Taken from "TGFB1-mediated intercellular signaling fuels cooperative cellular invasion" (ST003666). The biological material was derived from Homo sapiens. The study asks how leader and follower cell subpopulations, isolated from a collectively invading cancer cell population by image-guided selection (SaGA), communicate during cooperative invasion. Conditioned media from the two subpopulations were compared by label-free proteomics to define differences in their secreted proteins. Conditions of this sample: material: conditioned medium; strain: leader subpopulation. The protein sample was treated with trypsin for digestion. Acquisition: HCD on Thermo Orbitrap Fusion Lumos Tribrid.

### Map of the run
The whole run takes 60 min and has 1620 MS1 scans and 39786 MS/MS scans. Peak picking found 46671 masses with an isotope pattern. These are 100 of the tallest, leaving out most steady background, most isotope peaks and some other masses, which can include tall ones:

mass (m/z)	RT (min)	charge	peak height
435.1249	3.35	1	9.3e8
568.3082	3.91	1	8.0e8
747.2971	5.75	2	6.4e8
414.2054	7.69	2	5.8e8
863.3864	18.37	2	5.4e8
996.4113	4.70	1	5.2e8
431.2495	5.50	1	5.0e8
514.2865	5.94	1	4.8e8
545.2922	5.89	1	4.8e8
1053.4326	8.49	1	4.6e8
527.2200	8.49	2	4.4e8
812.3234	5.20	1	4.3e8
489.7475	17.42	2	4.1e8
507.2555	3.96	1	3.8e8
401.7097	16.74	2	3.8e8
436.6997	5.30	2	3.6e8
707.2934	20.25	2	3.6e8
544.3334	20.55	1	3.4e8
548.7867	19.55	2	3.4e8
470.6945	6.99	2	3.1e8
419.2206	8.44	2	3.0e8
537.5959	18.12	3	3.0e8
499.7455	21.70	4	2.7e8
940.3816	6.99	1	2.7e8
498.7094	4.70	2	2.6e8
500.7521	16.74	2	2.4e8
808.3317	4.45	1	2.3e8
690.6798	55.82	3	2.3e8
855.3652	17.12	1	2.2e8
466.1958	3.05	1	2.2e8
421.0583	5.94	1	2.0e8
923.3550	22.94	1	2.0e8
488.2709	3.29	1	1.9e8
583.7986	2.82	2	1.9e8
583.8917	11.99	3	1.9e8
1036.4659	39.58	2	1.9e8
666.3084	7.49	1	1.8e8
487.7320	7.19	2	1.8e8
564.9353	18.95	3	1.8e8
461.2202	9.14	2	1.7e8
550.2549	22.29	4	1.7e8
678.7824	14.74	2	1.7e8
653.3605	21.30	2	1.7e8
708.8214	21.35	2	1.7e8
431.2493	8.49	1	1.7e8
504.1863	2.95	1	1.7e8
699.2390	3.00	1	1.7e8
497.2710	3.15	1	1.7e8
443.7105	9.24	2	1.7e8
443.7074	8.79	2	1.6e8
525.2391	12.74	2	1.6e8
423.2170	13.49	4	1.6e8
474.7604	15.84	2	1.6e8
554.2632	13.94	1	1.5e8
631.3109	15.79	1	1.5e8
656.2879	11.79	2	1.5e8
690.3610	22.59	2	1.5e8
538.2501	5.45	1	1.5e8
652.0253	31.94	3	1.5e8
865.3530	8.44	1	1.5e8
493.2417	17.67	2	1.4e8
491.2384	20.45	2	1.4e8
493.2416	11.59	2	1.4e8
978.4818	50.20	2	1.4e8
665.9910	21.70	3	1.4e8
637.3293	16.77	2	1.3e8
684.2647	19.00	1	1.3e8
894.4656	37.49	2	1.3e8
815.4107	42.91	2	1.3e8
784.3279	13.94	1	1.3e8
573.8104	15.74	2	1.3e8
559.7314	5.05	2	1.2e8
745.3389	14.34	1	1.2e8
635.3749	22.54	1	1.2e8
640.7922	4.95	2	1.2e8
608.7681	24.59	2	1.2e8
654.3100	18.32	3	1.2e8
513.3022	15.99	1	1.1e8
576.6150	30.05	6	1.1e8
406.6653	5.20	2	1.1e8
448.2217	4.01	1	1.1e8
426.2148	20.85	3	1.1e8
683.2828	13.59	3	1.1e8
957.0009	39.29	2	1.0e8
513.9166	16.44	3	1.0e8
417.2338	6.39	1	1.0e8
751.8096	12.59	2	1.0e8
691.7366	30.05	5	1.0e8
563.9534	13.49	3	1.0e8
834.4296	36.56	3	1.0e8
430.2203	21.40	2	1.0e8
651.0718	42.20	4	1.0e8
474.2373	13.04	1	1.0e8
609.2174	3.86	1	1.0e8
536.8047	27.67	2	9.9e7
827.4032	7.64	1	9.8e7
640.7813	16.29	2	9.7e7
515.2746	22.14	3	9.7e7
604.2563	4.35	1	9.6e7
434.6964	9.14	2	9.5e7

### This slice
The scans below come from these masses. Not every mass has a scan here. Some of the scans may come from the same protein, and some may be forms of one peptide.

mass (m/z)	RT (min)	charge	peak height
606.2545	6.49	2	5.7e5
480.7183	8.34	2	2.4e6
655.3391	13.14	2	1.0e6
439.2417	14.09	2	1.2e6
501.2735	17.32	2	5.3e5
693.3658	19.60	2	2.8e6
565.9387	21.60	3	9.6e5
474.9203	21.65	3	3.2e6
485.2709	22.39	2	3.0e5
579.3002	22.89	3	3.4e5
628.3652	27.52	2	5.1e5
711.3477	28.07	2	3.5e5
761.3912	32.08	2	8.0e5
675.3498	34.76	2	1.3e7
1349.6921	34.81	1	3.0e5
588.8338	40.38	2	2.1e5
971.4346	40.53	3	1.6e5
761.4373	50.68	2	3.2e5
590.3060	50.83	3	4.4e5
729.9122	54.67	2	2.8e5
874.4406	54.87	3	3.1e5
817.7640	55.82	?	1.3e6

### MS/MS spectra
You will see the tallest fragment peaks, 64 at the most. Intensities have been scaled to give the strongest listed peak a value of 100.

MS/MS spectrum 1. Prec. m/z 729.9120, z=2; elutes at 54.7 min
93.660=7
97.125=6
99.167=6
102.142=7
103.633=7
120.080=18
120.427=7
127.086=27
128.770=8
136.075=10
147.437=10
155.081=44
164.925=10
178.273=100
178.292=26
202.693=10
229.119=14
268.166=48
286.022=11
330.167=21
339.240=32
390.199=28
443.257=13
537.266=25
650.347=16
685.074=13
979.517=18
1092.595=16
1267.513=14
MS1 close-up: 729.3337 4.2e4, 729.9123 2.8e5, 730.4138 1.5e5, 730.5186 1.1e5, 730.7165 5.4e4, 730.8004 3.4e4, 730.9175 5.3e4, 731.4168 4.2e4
Identified fragments: 390.199 = y3, 537.266 = y4, 650.347 = y5, 979.517 = y8, 1092.595 = y9, 155.081 = b2, 268.166 = b3, 127.086 = a2, 229.119 = EV internal, 330.167 = TEV internal, 120.080 = Imm-F
Proposed peptide: GPLVLTEVLFNEK (99%)
Source protein: Eukaryotic translation initiation factor 5 (EIF5, P55010)

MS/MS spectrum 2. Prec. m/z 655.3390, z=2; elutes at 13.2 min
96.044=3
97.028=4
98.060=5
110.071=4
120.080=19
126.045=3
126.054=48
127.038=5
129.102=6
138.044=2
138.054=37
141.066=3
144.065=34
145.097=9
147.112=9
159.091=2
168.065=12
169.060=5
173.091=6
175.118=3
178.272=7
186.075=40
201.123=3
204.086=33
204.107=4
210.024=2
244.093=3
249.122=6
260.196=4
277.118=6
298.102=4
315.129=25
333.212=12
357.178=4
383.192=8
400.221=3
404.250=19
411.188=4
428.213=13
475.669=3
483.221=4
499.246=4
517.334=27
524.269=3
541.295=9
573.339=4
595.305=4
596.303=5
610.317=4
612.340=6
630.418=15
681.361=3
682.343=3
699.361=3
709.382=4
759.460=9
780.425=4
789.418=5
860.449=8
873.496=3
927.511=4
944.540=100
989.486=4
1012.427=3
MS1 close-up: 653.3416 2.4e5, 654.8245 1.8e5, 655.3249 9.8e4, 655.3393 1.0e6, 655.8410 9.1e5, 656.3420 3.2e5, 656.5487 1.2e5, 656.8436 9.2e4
Identified fragments: 147.112 = y1, 333.212 = y3, 404.250 = y4, 517.334 = y5, 630.418 = y6, 759.460 = y7, 873.496 = y8, 315.129 = b3, 428.213 = b4, 541.295 = b5, 612.340 = b6, 699.361 = b7, 129.102 = y1-H2O, 169.060 = b2-NH3, 298.102 = b3-NH3, 411.188 = b4-NH3, 524.269 = b5-NH3, 595.305 = b6-NH3, 681.361 = b7-H2O, 682.343 = b7-NH3, 780.425 = b8-H2O, 400.221 = a4, 138.054 = ox HexNAc fragment, 144.065 = ox HexNAc fragment, 168.065 = ox HexNAc-2H2O, 186.075 = ox HexNAc-H2O, 204.086 = ox HexNAc, 944.540 = Y0, 244.093 = NE internal, 357.178 = NEI internal
Proposed peptide: ANEILAS[+365.1322]VK (90%)
Source protein: Podocalyxin (PODXL, O00592)

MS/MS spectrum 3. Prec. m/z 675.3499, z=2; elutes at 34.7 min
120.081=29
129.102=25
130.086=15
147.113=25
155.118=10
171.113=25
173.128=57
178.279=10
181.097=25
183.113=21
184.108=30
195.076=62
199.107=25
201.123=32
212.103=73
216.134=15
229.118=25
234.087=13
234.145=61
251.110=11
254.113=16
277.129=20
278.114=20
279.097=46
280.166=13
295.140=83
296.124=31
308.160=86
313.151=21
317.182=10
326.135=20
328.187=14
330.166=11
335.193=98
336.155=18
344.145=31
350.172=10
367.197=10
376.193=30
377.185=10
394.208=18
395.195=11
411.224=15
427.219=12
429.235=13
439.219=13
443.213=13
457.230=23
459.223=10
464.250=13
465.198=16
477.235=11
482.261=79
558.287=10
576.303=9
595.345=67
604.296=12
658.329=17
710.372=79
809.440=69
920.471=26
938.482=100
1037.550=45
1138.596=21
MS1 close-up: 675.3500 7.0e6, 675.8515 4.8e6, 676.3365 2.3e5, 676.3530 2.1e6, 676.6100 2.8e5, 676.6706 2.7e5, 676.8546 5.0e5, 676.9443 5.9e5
Identified fragments: 147.113 = y1, 234.145 = y2, 335.193 = y3, 482.261 = y4, 595.345 = y5, 710.372 = y6, 809.440 = y7, 938.482 = y8, 1037.550 = y9, 1138.596 = y10, 212.103 = b2, 313.151 = b3, 129.102 = y1-H2O, 130.086 = y1-NH3, 216.134 = y2-H2O, 317.182 = y3-H2O, 464.250 = y4-H2O, 920.471 = y8-H2O, 195.076 = b2-NH3, 295.140 = b3-H2O, 296.124 = b3-NH3, 394.208 = b4-H2O, 395.195 = b4-NH3, 184.108 = a2, 171.113 = PT-CO internal, 173.128 = TV-CO internal, 181.097 = PT-H2O internal, 183.113 = TV-H2O internal, 199.107 = PT internal, 201.123 = TV internal, 229.118 = VE internal, 326.135 = EVD-H2O internal, 328.187 = VEV internal, 330.166 = TVE internal, 336.155 = FTS internal, 344.145 = EVD internal, 427.219 = PTVE internal, 429.235 = TVEV internal, 443.213 = VEVD internal, 457.230 = EVDL internal, 477.235 = DLFT internal, 120.081 = Imm-F
Proposed peptide: NPTVEVDLFTSK (99%)
Source protein: Alpha-enolase (ENO1, P06733)

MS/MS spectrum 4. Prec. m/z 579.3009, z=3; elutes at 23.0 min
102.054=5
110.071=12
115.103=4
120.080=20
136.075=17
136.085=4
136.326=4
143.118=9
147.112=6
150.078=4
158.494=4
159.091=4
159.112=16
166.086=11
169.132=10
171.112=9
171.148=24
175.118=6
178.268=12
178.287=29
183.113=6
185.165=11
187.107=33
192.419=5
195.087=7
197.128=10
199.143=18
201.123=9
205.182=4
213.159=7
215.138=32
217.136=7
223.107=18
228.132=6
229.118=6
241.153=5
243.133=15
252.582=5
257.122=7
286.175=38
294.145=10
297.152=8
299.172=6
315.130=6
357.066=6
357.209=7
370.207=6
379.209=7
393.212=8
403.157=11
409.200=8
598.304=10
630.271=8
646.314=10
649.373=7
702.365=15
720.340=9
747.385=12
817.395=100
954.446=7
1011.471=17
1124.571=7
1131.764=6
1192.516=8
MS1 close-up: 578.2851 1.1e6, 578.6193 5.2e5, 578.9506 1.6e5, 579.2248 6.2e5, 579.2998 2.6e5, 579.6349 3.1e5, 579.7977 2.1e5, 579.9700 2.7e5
Identified fragments: 175.118 = y1, 720.340 = y7, 817.395 = y8, 409.200 = y8++, 954.446 = y9, 1011.471 = y10, 1124.571 = y11, 598.304 = y12++, 747.385 = y16++, 243.133 = b2, 215.138 = a2, 299.172 = GGAI internal, 315.130 = EGGA internal, 379.209 = ALGH internal, 102.054 = Imm-E, 110.071 = Imm-H
Proposed peptide: IEGGAIALGHPLGASGC[+57.0215]R (90%)
Source protein: Acetyl-CoA acetyltransferase, cytosolic (ACAT2, Q9BWD1)

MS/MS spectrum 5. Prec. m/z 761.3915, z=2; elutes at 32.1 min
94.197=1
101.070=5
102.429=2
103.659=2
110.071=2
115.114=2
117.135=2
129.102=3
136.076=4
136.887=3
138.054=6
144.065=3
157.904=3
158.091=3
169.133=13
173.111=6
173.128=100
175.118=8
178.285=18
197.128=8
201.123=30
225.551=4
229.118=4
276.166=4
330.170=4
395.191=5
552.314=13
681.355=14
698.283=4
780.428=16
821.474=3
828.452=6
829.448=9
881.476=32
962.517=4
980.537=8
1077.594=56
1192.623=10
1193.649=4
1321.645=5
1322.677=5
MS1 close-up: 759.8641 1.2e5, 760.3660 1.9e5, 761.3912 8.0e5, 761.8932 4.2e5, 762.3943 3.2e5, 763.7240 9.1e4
Identified fragments: 175.118 = y1, 276.166 = y2, 552.314 = y4, 681.355 = y5, 780.428 = y6, 881.476 = y7, 980.537 = y8, 1077.594 = y9, 1192.623 = y10, 1321.645 = y11, 201.123 = b2, 330.170 = b3, 158.091 = y1-NH3, 962.517 = y8-H2O, 173.128 = a2, 169.133 = PV-CO internal, 197.128 = PV internal, 229.118 = VE internal, 136.076 = Imm-Y
Proposed peptide: TVEDPVTVEYITR (99%)
Source protein: Proteasome subunit alpha type-7 (PSMA7, O14818) (or a close relative)

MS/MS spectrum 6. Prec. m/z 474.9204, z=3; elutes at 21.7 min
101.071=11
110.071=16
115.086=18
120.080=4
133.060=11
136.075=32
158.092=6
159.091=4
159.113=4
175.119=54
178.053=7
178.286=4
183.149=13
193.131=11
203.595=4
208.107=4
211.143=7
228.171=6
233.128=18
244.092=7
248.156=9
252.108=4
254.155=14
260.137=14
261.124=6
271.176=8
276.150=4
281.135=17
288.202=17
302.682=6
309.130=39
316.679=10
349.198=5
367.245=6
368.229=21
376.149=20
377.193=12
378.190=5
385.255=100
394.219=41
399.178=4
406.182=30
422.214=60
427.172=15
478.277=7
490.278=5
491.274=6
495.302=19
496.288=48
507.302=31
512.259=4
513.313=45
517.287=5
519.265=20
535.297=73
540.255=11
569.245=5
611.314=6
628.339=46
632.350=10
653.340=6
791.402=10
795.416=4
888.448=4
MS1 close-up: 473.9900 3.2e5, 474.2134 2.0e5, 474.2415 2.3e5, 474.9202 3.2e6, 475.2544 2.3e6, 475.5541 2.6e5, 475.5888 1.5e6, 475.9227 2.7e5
Identified fragments: 175.119 = y1, 288.202 = y2, 385.255 = y3, 193.131 = y3++, 513.313 = y4, 628.339 = y5, 791.402 = y6, 888.448 = y7, 309.130 = b4, 422.214 = b5, 535.297 = b6, 632.350 = b7, 316.679 = b7++, 795.416 = b8, 158.092 = y1-NH3, 271.176 = y2-NH3, 367.245 = y3-H2O, 368.229 = y3-NH3, 495.302 = y4-H2O, 496.288 = y4-NH3, 611.314 = y5-NH3, 517.287 = b6-H2O, 281.135 = a4, 394.219 = a5, 507.302 = a6, 183.149 = LP-CO internal, 211.143 = LP internal, 233.128 = PY-CO internal, 244.092 = DQ internal, 252.108 = GGH internal, 261.124 = PY internal, 376.149 = PYD internal, 101.071 = Imm-Q, 110.071 = Imm-H, 136.075 = Imm-Y
Proposed peptide: GGGHILPYDQPLR (99%)
Source protein: Probable serine carboxypeptidase CPVL (CPVL, Q9H3G5)

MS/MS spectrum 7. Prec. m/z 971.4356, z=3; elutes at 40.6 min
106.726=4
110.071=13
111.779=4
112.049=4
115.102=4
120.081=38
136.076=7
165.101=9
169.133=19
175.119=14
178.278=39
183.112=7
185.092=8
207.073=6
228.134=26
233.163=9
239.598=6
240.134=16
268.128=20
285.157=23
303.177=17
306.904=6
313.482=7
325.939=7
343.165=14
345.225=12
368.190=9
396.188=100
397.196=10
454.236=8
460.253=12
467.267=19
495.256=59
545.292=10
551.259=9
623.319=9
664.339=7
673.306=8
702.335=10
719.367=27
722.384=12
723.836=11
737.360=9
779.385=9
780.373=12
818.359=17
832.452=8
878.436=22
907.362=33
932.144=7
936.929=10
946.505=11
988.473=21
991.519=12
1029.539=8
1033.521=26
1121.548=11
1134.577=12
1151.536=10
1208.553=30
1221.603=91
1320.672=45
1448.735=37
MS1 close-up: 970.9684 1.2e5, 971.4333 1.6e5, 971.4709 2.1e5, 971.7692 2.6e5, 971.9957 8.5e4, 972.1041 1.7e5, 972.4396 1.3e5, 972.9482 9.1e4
Identified fragments: 175.119 = y1, 345.225 = y3, 460.253 = y4, 818.359 = y7, 1151.536 = y10, 1208.553 = y11, 673.306 = y12++, 723.836 = y13++, 343.165 = b3, 988.473 = b10, 737.360 = b8-NH3, 110.071 = Imm-H, 120.081 = Imm-F, 136.076 = Imm-Y
Proposed peptide: IDNPVGTGFSFTDDTHGYAVNEDDVAR (90%)
Source protein: Probable serine carboxypeptidase CPVL (CPVL, Q9H3G5)

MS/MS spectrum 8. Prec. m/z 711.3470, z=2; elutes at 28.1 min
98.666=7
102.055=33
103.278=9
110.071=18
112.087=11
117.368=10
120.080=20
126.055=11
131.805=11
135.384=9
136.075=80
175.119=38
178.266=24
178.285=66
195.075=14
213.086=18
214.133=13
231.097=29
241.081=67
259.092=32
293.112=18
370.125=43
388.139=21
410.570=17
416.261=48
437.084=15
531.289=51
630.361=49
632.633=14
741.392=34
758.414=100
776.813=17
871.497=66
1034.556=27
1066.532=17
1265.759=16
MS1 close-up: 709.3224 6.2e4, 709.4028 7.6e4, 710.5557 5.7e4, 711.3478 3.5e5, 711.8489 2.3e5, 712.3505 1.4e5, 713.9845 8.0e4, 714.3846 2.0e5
Identified fragments: 175.119 = y1, 416.261 = y3, 531.289 = y4, 630.361 = y5, 758.414 = y6, 871.497 = y7, 1034.556 = y8, 259.092 = b2, 388.139 = b3, 741.392 = y6-NH3, 241.081 = b2-H2O, 370.125 = b3-H2O, 102.055 = a1, 231.097 = a2, 293.112 = EY internal, 112.087 = Imm-R-NH3, 136.075 = Imm-Y
Proposed peptide: EEEYLQVDLQR (99%)
Source protein: Epithelial discoidin domain-containing receptor 1 (DDR1, Q08345)

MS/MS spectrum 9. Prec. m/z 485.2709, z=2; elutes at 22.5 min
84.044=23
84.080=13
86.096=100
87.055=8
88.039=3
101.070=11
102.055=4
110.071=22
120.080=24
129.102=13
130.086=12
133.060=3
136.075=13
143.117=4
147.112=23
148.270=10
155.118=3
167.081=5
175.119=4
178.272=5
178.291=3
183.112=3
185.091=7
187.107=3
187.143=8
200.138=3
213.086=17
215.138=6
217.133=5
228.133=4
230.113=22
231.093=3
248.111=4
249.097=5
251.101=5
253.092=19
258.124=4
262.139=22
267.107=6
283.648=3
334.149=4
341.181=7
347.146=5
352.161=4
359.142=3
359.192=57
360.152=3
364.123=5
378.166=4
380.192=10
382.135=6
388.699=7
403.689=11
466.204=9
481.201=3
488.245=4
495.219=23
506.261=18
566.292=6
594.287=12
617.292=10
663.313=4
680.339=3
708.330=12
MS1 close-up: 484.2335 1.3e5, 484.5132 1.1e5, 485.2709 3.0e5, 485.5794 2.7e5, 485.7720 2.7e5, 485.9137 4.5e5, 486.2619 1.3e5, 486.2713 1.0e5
Identified fragments: 147.112 = y1, 187.107 = b2, 341.181 = b4, 566.292 = b7, 129.102 = y1-H2O, 130.086 = y1-NH3, 84.080 = Imm-K-NH3, 86.096 = Imm-L/I
Proposed peptide: SVGPPGASGLK (30%)
Source protein: Collagen alpha-1(VII) chain (COL7A1, Q02388), if the peptide is right

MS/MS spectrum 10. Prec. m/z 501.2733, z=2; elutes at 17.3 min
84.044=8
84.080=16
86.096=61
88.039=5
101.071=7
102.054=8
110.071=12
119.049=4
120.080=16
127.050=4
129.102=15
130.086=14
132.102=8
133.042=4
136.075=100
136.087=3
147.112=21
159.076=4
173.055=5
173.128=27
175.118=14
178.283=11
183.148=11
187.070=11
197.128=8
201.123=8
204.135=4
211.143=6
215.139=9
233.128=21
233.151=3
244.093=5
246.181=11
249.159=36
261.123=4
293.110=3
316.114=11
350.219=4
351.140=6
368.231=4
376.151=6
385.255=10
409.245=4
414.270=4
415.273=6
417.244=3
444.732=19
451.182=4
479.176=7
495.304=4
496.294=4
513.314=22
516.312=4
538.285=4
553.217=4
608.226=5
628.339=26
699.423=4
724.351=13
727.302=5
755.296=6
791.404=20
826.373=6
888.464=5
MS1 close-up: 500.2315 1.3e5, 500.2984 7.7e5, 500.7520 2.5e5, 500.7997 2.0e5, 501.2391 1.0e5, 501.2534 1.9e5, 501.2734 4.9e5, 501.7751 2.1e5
Compared with scan 6, the neutral mass is about 421.21 Da lighter. Shared peaks include scan 6's y1, y3, y4, y5, y6 and y7. Shifted by that mass: scan 6's b7 to 211.143 (b2 here).
Identified fragments: 175.118 = y1, 385.255 = y3, 513.314 = y4, 628.339 = y5, 791.404 = y6, 888.464 = y7, 444.732 = y7++, 211.143 = b2, 368.231 = y3-NH3, 495.304 = y4-H2O, 183.148 = a2, 233.128 = PY-CO internal, 244.093 = DQ internal, 261.123 = PY internal, 376.151 = PYD internal, 84.044 = Imm-Q-NH3, 86.096 = Imm-L/I, 88.039 = Imm-D, 101.071 = Imm-Q, 136.075 = Imm-Y
Proposed peptide: LPYDQPLR (99%)
Source protein: Probable serine carboxypeptidase CPVL (CPVL, Q9H3G5)

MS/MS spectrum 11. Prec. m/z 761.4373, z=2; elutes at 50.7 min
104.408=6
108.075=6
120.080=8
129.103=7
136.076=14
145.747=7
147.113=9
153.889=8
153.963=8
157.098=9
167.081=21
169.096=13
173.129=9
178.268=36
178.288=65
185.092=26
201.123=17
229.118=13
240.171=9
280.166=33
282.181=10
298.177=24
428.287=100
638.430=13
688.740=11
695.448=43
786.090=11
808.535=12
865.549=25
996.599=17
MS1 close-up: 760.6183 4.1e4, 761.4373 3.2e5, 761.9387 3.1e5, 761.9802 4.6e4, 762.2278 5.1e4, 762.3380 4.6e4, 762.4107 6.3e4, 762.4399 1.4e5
Identified fragments: 147.113 = y1, 428.287 = y4, 638.430 = y6, 695.448 = y7, 808.535 = y8, 865.549 = y9, 996.599 = y10, 229.118 = b2, 129.103 = y1-H2O, 201.123 = a2, 298.177 = a3, 157.098 = PS-CO internal, 167.081 = PS-H2O internal, 169.096 = PA internal, 185.092 = PS internal, 282.181 = IPA internal
Proposed peptide: VEPSIMGIGPIPAIK (99%)
Source protein: Acetyl-CoA acetyltransferase, cytosolic (ACAT2, Q9BWD1)

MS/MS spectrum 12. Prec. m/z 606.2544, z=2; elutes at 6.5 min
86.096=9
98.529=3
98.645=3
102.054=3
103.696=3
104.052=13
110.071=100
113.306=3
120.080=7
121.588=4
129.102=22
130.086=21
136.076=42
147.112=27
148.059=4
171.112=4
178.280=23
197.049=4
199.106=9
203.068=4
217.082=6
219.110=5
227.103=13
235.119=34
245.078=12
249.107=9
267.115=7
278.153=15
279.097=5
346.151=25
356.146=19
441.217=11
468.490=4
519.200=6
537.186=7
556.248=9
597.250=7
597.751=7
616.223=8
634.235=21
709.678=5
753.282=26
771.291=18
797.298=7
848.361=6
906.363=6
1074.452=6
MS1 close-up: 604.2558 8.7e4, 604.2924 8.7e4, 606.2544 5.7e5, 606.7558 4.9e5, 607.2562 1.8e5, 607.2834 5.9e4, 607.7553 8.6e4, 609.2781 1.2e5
Identified fragments: 147.112 = y1, 278.153 = y2, 441.217 = y3, 556.248 = y4, 848.361 = y6, 1074.452 = y8, 235.119 = b2, 771.291 = b6, 129.102 = y1-H2O, 130.086 = y1-NH3, 346.151 = b3-H2O, 753.282 = b6-H2O, 597.250 = precursor-H2O++, 597.751 = precursor-NH3++, 199.106 = PE-CO internal, 227.103 = PE internal, 279.097 = YD internal, 356.146 = PEE internal, 537.186 = EEYD internal, 634.235 = PEEYD internal, 797.298 = PEEYDY internal, 102.054 = Imm-E, 104.052 = Imm-M, 110.071 = Imm-H, 136.076 = Imm-Y
Proposed peptide: HPEEYDYMK (99%)
Source protein: Calumenin (CALU, O43852)

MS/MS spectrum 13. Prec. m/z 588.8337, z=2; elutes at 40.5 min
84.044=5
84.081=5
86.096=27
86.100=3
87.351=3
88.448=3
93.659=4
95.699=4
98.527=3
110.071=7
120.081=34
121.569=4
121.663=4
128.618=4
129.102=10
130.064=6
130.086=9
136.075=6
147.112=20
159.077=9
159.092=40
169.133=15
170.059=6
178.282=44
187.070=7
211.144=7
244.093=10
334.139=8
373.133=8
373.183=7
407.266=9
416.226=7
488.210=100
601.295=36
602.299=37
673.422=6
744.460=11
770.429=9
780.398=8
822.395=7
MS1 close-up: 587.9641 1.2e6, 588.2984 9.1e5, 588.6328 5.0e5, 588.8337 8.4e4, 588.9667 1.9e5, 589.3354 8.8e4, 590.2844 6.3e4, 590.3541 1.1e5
Identified fragments: 147.112 = y1, 673.422 = y6, 744.460 = y7, 187.070 = b2, 334.139 = b3, 129.102 = y1-H2O, 130.086 = y1-NH3, 159.077 = a2, 84.044 = Imm-Q-NH3, 84.081 = Imm-K-NH3, 86.096 = Imm-L/I, 120.081 = Imm-F
Proposed peptide: DAFVAIVQSVK (70%)
Source protein: Annexin A6 (ANXA6, P08133), if the peptide is right
Further peaks fit a co-eluting peptide: RTDDIPVWDQEFLK, charge 3, m/z 587.96; its peaks: 373.183 = b3, 407.266 = y3, 488.210 = b4, 601.295 = b5

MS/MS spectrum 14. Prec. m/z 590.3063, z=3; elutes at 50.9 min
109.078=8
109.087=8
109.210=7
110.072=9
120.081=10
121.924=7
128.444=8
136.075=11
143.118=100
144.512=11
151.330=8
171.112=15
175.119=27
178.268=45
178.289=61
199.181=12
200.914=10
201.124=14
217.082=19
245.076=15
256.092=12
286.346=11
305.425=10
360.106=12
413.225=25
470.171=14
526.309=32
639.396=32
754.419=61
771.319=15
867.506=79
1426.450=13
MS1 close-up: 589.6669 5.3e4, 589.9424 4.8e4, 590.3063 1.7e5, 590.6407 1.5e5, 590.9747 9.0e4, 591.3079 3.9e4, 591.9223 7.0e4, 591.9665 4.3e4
Identified fragments: 175.119 = y1, 413.225 = y3, 526.309 = y4, 639.396 = y5, 754.419 = y6, 867.506 = y7, 171.112 = b2, 771.319 = b8-H2O, 143.118 = a2, 217.082 = TD internal, 245.076 = DE internal, 360.106 = DED internal, 110.072 = Imm-H
Proposed peptide: GLGTDEDTIIDIITHR (90%)
Source protein: Annexin A6 (ANXA6, P08133)

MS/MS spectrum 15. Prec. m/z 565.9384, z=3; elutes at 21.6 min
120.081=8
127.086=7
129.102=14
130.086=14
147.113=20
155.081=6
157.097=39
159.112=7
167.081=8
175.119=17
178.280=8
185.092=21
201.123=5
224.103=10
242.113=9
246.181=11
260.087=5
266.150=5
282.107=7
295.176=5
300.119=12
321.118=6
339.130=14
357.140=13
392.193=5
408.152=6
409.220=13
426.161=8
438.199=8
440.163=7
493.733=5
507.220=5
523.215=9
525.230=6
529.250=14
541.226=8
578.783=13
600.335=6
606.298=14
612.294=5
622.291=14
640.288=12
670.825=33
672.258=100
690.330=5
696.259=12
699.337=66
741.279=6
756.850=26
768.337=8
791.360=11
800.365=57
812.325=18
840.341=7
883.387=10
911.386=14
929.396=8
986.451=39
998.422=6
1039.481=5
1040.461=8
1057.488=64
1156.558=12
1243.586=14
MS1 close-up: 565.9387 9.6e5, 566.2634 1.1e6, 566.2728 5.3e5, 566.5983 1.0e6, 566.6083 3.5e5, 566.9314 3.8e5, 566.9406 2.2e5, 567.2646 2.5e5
Identified fragments: 147.113 = y1, 440.163 = y3, 768.337 = y6, 998.422 = y8, 129.102 = y1-H2O, 130.086 = y1-NH3
Proposed peptide: VNQIGSVTESIQAC[+119.0041]K (20%) / VNQIGSVTESLQAC[+119.0041]K (20%)
Source protein: Alpha-enolase (ENO1, P06733) (or a close relative), if the peptide is right

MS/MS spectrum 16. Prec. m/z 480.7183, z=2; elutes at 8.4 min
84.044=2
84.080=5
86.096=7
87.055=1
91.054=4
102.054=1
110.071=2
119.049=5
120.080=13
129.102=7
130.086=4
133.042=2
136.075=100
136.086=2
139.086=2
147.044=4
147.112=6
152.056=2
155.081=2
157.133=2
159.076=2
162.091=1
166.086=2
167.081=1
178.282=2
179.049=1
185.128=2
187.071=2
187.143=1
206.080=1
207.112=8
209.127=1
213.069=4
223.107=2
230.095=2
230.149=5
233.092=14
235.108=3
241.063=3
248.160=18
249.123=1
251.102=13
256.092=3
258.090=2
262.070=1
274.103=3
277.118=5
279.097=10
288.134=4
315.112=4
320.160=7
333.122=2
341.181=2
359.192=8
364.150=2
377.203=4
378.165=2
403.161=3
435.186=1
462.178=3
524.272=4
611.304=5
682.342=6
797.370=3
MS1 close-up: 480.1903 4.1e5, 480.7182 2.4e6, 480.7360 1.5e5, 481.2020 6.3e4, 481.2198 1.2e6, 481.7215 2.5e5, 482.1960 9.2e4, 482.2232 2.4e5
Identified fragments: 147.112 = y1, 248.160 = y2, 377.203 = y3, 524.272 = y4, 611.304 = y5, 682.342 = y6, 797.370 = y7, 279.097 = b2, 129.102 = y1-H2O, 130.086 = y1-NH3, 230.149 = y2-H2O, 359.192 = y3-H2O, 251.102 = a2, 159.076 = AS internal, 187.071 = DA internal, 207.112 = SF-CO internal, 235.108 = SF internal, 249.123 = FE-CO internal, 256.092 = DAS-H2O internal, 274.103 = DAS internal, 277.118 = FE internal, 364.150 = SFE internal, 378.165 = FET internal, 435.186 = ASFE internal, 84.044 = Imm-E-H2O, 84.080 = Imm-K-NH3, 102.054 = Imm-E, 120.080 = Imm-F, 136.075 = Imm-Y
Proposed peptide: YDASFETK (99%)
Source protein: Destrin (DSTN, P60981)

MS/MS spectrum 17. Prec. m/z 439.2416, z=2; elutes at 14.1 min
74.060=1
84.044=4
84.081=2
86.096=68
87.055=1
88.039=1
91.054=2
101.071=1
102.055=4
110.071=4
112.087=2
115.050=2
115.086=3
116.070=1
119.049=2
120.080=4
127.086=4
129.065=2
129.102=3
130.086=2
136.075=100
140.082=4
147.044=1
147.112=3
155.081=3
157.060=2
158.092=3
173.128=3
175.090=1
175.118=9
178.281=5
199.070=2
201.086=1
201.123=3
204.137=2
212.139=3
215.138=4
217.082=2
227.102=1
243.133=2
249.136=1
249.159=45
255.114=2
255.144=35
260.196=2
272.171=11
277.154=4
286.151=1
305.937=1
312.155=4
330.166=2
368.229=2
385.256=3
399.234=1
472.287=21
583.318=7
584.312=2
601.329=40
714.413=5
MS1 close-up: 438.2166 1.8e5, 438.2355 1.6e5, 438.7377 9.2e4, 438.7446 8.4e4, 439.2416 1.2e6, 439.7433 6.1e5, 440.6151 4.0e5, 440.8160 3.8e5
Identified fragments: 175.118 = y1, 272.171 = y2, 385.256 = y3, 472.287 = y4, 601.329 = y5, 714.413 = y6, 277.154 = b2, 158.092 = y1-NH3, 255.144 = y2-NH3, 368.229 = y3-NH3, 583.318 = y5-H2O, 249.159 = a2, 173.128 = SL-CO internal, 199.070 = ES-H2O internal, 201.123 = SL internal, 215.138 = IE-CO internal, 217.082 = ES internal, 243.133 = IE internal, 312.155 = IES-H2O internal, 330.166 = IES internal, 84.044 = Imm-E-H2O, 86.096 = Imm-L/I, 102.055 = Imm-E, 112.087 = Imm-R-NH3, 136.075 = Imm-Y
Proposed peptide: YIESLPR (99%)
Source protein: Nucleosome assembly protein 1-like 1 (NAP1L1, P55209)

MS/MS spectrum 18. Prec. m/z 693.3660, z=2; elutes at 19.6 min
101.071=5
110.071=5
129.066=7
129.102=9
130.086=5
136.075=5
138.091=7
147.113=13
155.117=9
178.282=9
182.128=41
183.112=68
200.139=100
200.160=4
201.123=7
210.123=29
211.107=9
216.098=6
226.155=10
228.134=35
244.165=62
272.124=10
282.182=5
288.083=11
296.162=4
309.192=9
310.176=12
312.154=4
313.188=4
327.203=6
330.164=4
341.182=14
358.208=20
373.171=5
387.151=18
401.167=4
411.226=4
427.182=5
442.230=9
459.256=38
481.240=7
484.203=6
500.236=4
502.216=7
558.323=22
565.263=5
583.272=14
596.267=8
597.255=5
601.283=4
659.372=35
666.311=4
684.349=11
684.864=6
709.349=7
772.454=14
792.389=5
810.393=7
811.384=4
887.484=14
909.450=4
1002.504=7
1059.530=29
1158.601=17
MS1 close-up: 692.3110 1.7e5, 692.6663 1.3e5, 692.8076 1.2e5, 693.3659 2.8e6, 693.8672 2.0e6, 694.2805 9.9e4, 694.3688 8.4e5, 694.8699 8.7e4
Identified fragments: 147.113 = y1, 244.165 = y2, 358.208 = y3, 459.256 = y4, 558.323 = y5, 659.372 = y6, 772.454 = y7, 887.484 = y8, 1002.504 = y9, 1059.530 = y10, 1158.601 = y11, 228.134 = b2, 327.203 = b3, 129.102 = y1-H2O, 130.086 = y1-NH3, 226.155 = y2-H2O, 341.182 = y3-NH3, 442.230 = y4-NH3, 210.123 = b2-H2O, 211.107 = b2-NH3, 309.192 = b3-H2O, 310.176 = b3-NH3, 481.240 = b5-H2O, 596.267 = b6-H2O, 597.255 = b6-NH3, 709.349 = b7-H2O, 810.393 = b8-H2O, 811.384 = b8-NH3, 101.071 = a1, 200.139 = a2, 183.112 = TV-H2O internal, 201.123 = TV internal, 216.098 = TN internal, 272.124 = VGD internal, 288.083 = GDD internal, 312.154 = DLT-H2O internal, 330.164 = DLT internal, 387.151 = VGDD internal, 401.167 = GDDL internal
Proposed peptide: QVVGDDLTVTNPK (99%)
Source protein: Alpha-enolase (ENO1, P06733)

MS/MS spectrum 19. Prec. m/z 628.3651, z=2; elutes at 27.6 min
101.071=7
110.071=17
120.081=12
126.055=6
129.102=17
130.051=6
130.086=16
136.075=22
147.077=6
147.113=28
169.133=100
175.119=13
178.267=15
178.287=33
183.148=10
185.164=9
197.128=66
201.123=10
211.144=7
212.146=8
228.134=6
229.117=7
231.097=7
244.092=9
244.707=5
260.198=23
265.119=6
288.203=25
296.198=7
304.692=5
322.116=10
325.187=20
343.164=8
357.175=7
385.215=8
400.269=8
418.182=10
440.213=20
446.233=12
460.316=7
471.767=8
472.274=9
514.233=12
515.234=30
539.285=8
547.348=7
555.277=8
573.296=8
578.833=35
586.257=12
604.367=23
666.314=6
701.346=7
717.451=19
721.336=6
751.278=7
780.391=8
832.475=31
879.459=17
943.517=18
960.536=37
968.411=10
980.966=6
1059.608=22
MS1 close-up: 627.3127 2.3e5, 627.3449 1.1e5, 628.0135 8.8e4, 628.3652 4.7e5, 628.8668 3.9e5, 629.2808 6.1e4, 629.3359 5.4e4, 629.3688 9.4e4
Identified fragments: 147.113 = y1, 260.198 = y2, 460.316 = y4, 547.348 = y5, 604.367 = y6, 717.451 = y7, 832.475 = y8, 960.536 = y9, 1059.608 = y10, 578.833 = y11++, 197.128 = b2, 296.198 = b3, 539.285 = b5, 129.102 = y1-H2O, 130.086 = y1-NH3, 943.517 = y9-NH3, 471.767 = y9-H2O++, 879.459 = b9-H2O, 169.133 = a2, 201.123 = TV internal, 228.134 = VQ internal, 229.117 = DL internal, 244.092 = QD internal, 325.187 = PVQ internal, 343.164 = VQD internal, 357.175 = QDL internal, 440.213 = PVQD internal, 101.071 = Imm-Q
Proposed peptide: VPVQDLGSTVIK (99%)
Source protein: Acetyl-CoA acetyltransferase, cytosolic (ACAT2, Q9BWD1)

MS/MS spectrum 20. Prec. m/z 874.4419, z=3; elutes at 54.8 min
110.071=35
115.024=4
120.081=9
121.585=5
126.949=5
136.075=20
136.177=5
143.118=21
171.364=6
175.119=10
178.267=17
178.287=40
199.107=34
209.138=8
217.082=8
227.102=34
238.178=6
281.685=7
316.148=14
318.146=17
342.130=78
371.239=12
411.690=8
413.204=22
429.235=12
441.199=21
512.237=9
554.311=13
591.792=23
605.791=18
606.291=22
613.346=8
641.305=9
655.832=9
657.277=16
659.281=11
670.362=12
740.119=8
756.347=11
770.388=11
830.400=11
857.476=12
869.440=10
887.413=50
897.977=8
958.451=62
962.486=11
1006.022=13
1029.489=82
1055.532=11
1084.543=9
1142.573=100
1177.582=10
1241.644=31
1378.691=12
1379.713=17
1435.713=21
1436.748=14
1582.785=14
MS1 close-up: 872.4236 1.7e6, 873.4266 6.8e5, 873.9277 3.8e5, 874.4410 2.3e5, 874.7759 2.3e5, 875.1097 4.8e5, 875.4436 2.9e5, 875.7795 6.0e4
Identified fragments: 175.119 = y1, 371.239 = y3, 613.346 = y5, 670.362 = y6, 830.400 = y7, 887.413 = y8, 958.451 = y9, 1029.489 = y10, 1142.573 = y11, 1241.644 = y12, 1378.691 = y13, 1435.713 = y14, 1582.785 = y15, 897.977 = y17++, 962.486 = y18++, 1006.022 = y19++, 1055.532 = y20++, 1177.582 = y22++, 512.237 = b5, 143.118 = a2, 199.107 = PE-CO internal, 217.082 = SE internal, 227.102 = PE internal, 316.148 = VSE internal, 342.130 = PED internal, 429.235 = SEVI internal, 441.199 = PEDV internal, 657.277 = PEDVSE internal, 110.071 = Imm-H, 120.081 = Imm-F
Proposed peptide: VAPEDVSEVIFGHVLAAGC[+57.0215]GQNPVR (99%)
Source protein: Acetyl-CoA acetyltransferase, cytosolic (ACAT2, Q9BWD1)

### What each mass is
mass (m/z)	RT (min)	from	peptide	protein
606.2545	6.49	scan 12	HPEEYDYMK	CALU
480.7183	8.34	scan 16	YDASFETK	DSTN
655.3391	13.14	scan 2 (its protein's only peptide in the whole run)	ANEILAS[+365.1322]VK	PODXL (rests on one peptide)
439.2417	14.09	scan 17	YIESLPR	NAP1L1
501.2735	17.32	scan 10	LPYDQPLR	CPVL
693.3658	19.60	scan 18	QVVGDDLTVTNPK	ENO1
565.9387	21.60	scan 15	VNQIGSVTESIQAC[+119.0041]K (only a guess)	ENO1 (or a close relative), if the peptide is right
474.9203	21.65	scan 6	GGGHILPYDQPLR	CPVL
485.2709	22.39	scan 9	SVGPPGASGLK (only a guess)	COL7A1, if the peptide is right
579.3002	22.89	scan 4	IEGGAIALGHPLGASGC[+57.0215]R	ACAT2
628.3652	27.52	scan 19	VPVQDLGSTVIK	ACAT2
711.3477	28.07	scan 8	EEEYLQVDLQR	DDR1
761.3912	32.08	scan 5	TVEDPVTVEYITR	PSMA7 (or a close relative)
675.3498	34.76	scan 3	NPTVEVDLFTSK	ENO1
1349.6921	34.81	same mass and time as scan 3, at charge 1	NPTVEVDLFTSK	ENO1
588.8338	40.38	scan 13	DAFVAIVQSVK (uncertain)	ANXA6, if the peptide is right
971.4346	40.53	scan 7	IDNPVGTGFSFTDDTHGYAVNEDDVAR	CPVL
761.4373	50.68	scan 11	VEPSIMGIGPIPAIK	ACAT2
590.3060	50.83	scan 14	GLGTDEDTIIDIITHR	ANXA6
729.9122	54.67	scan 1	GPLVLTEVLFNEK	EIF5
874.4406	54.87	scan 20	VAPEDVSEVIFGHVLAAGC[+57.0215]GQNPVR	ACAT2
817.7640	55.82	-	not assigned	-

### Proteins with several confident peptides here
- Scans 3 and 18: 2 peptides of Alpha-enolase (ENO1, P06733). These scans cover residues 17-28 and 314-326 of its 434 residues. Scan 15 may belong here too.
- Scans 4, 11, 19 and 20: 4 peptides of Acetyl-CoA acetyltransferase, cytosolic (ACAT2, Q9BWD1). These scans cover residues 28-39, 47-71, 288-302 and 344-361 of its 397 residues.
- Scans 6, 7 and 10: 3 peptides of Probable serine carboxypeptidase CPVL (CPVL, Q9H3G5). These scans cover residues 151-177 and 445-457 of its 476 residues.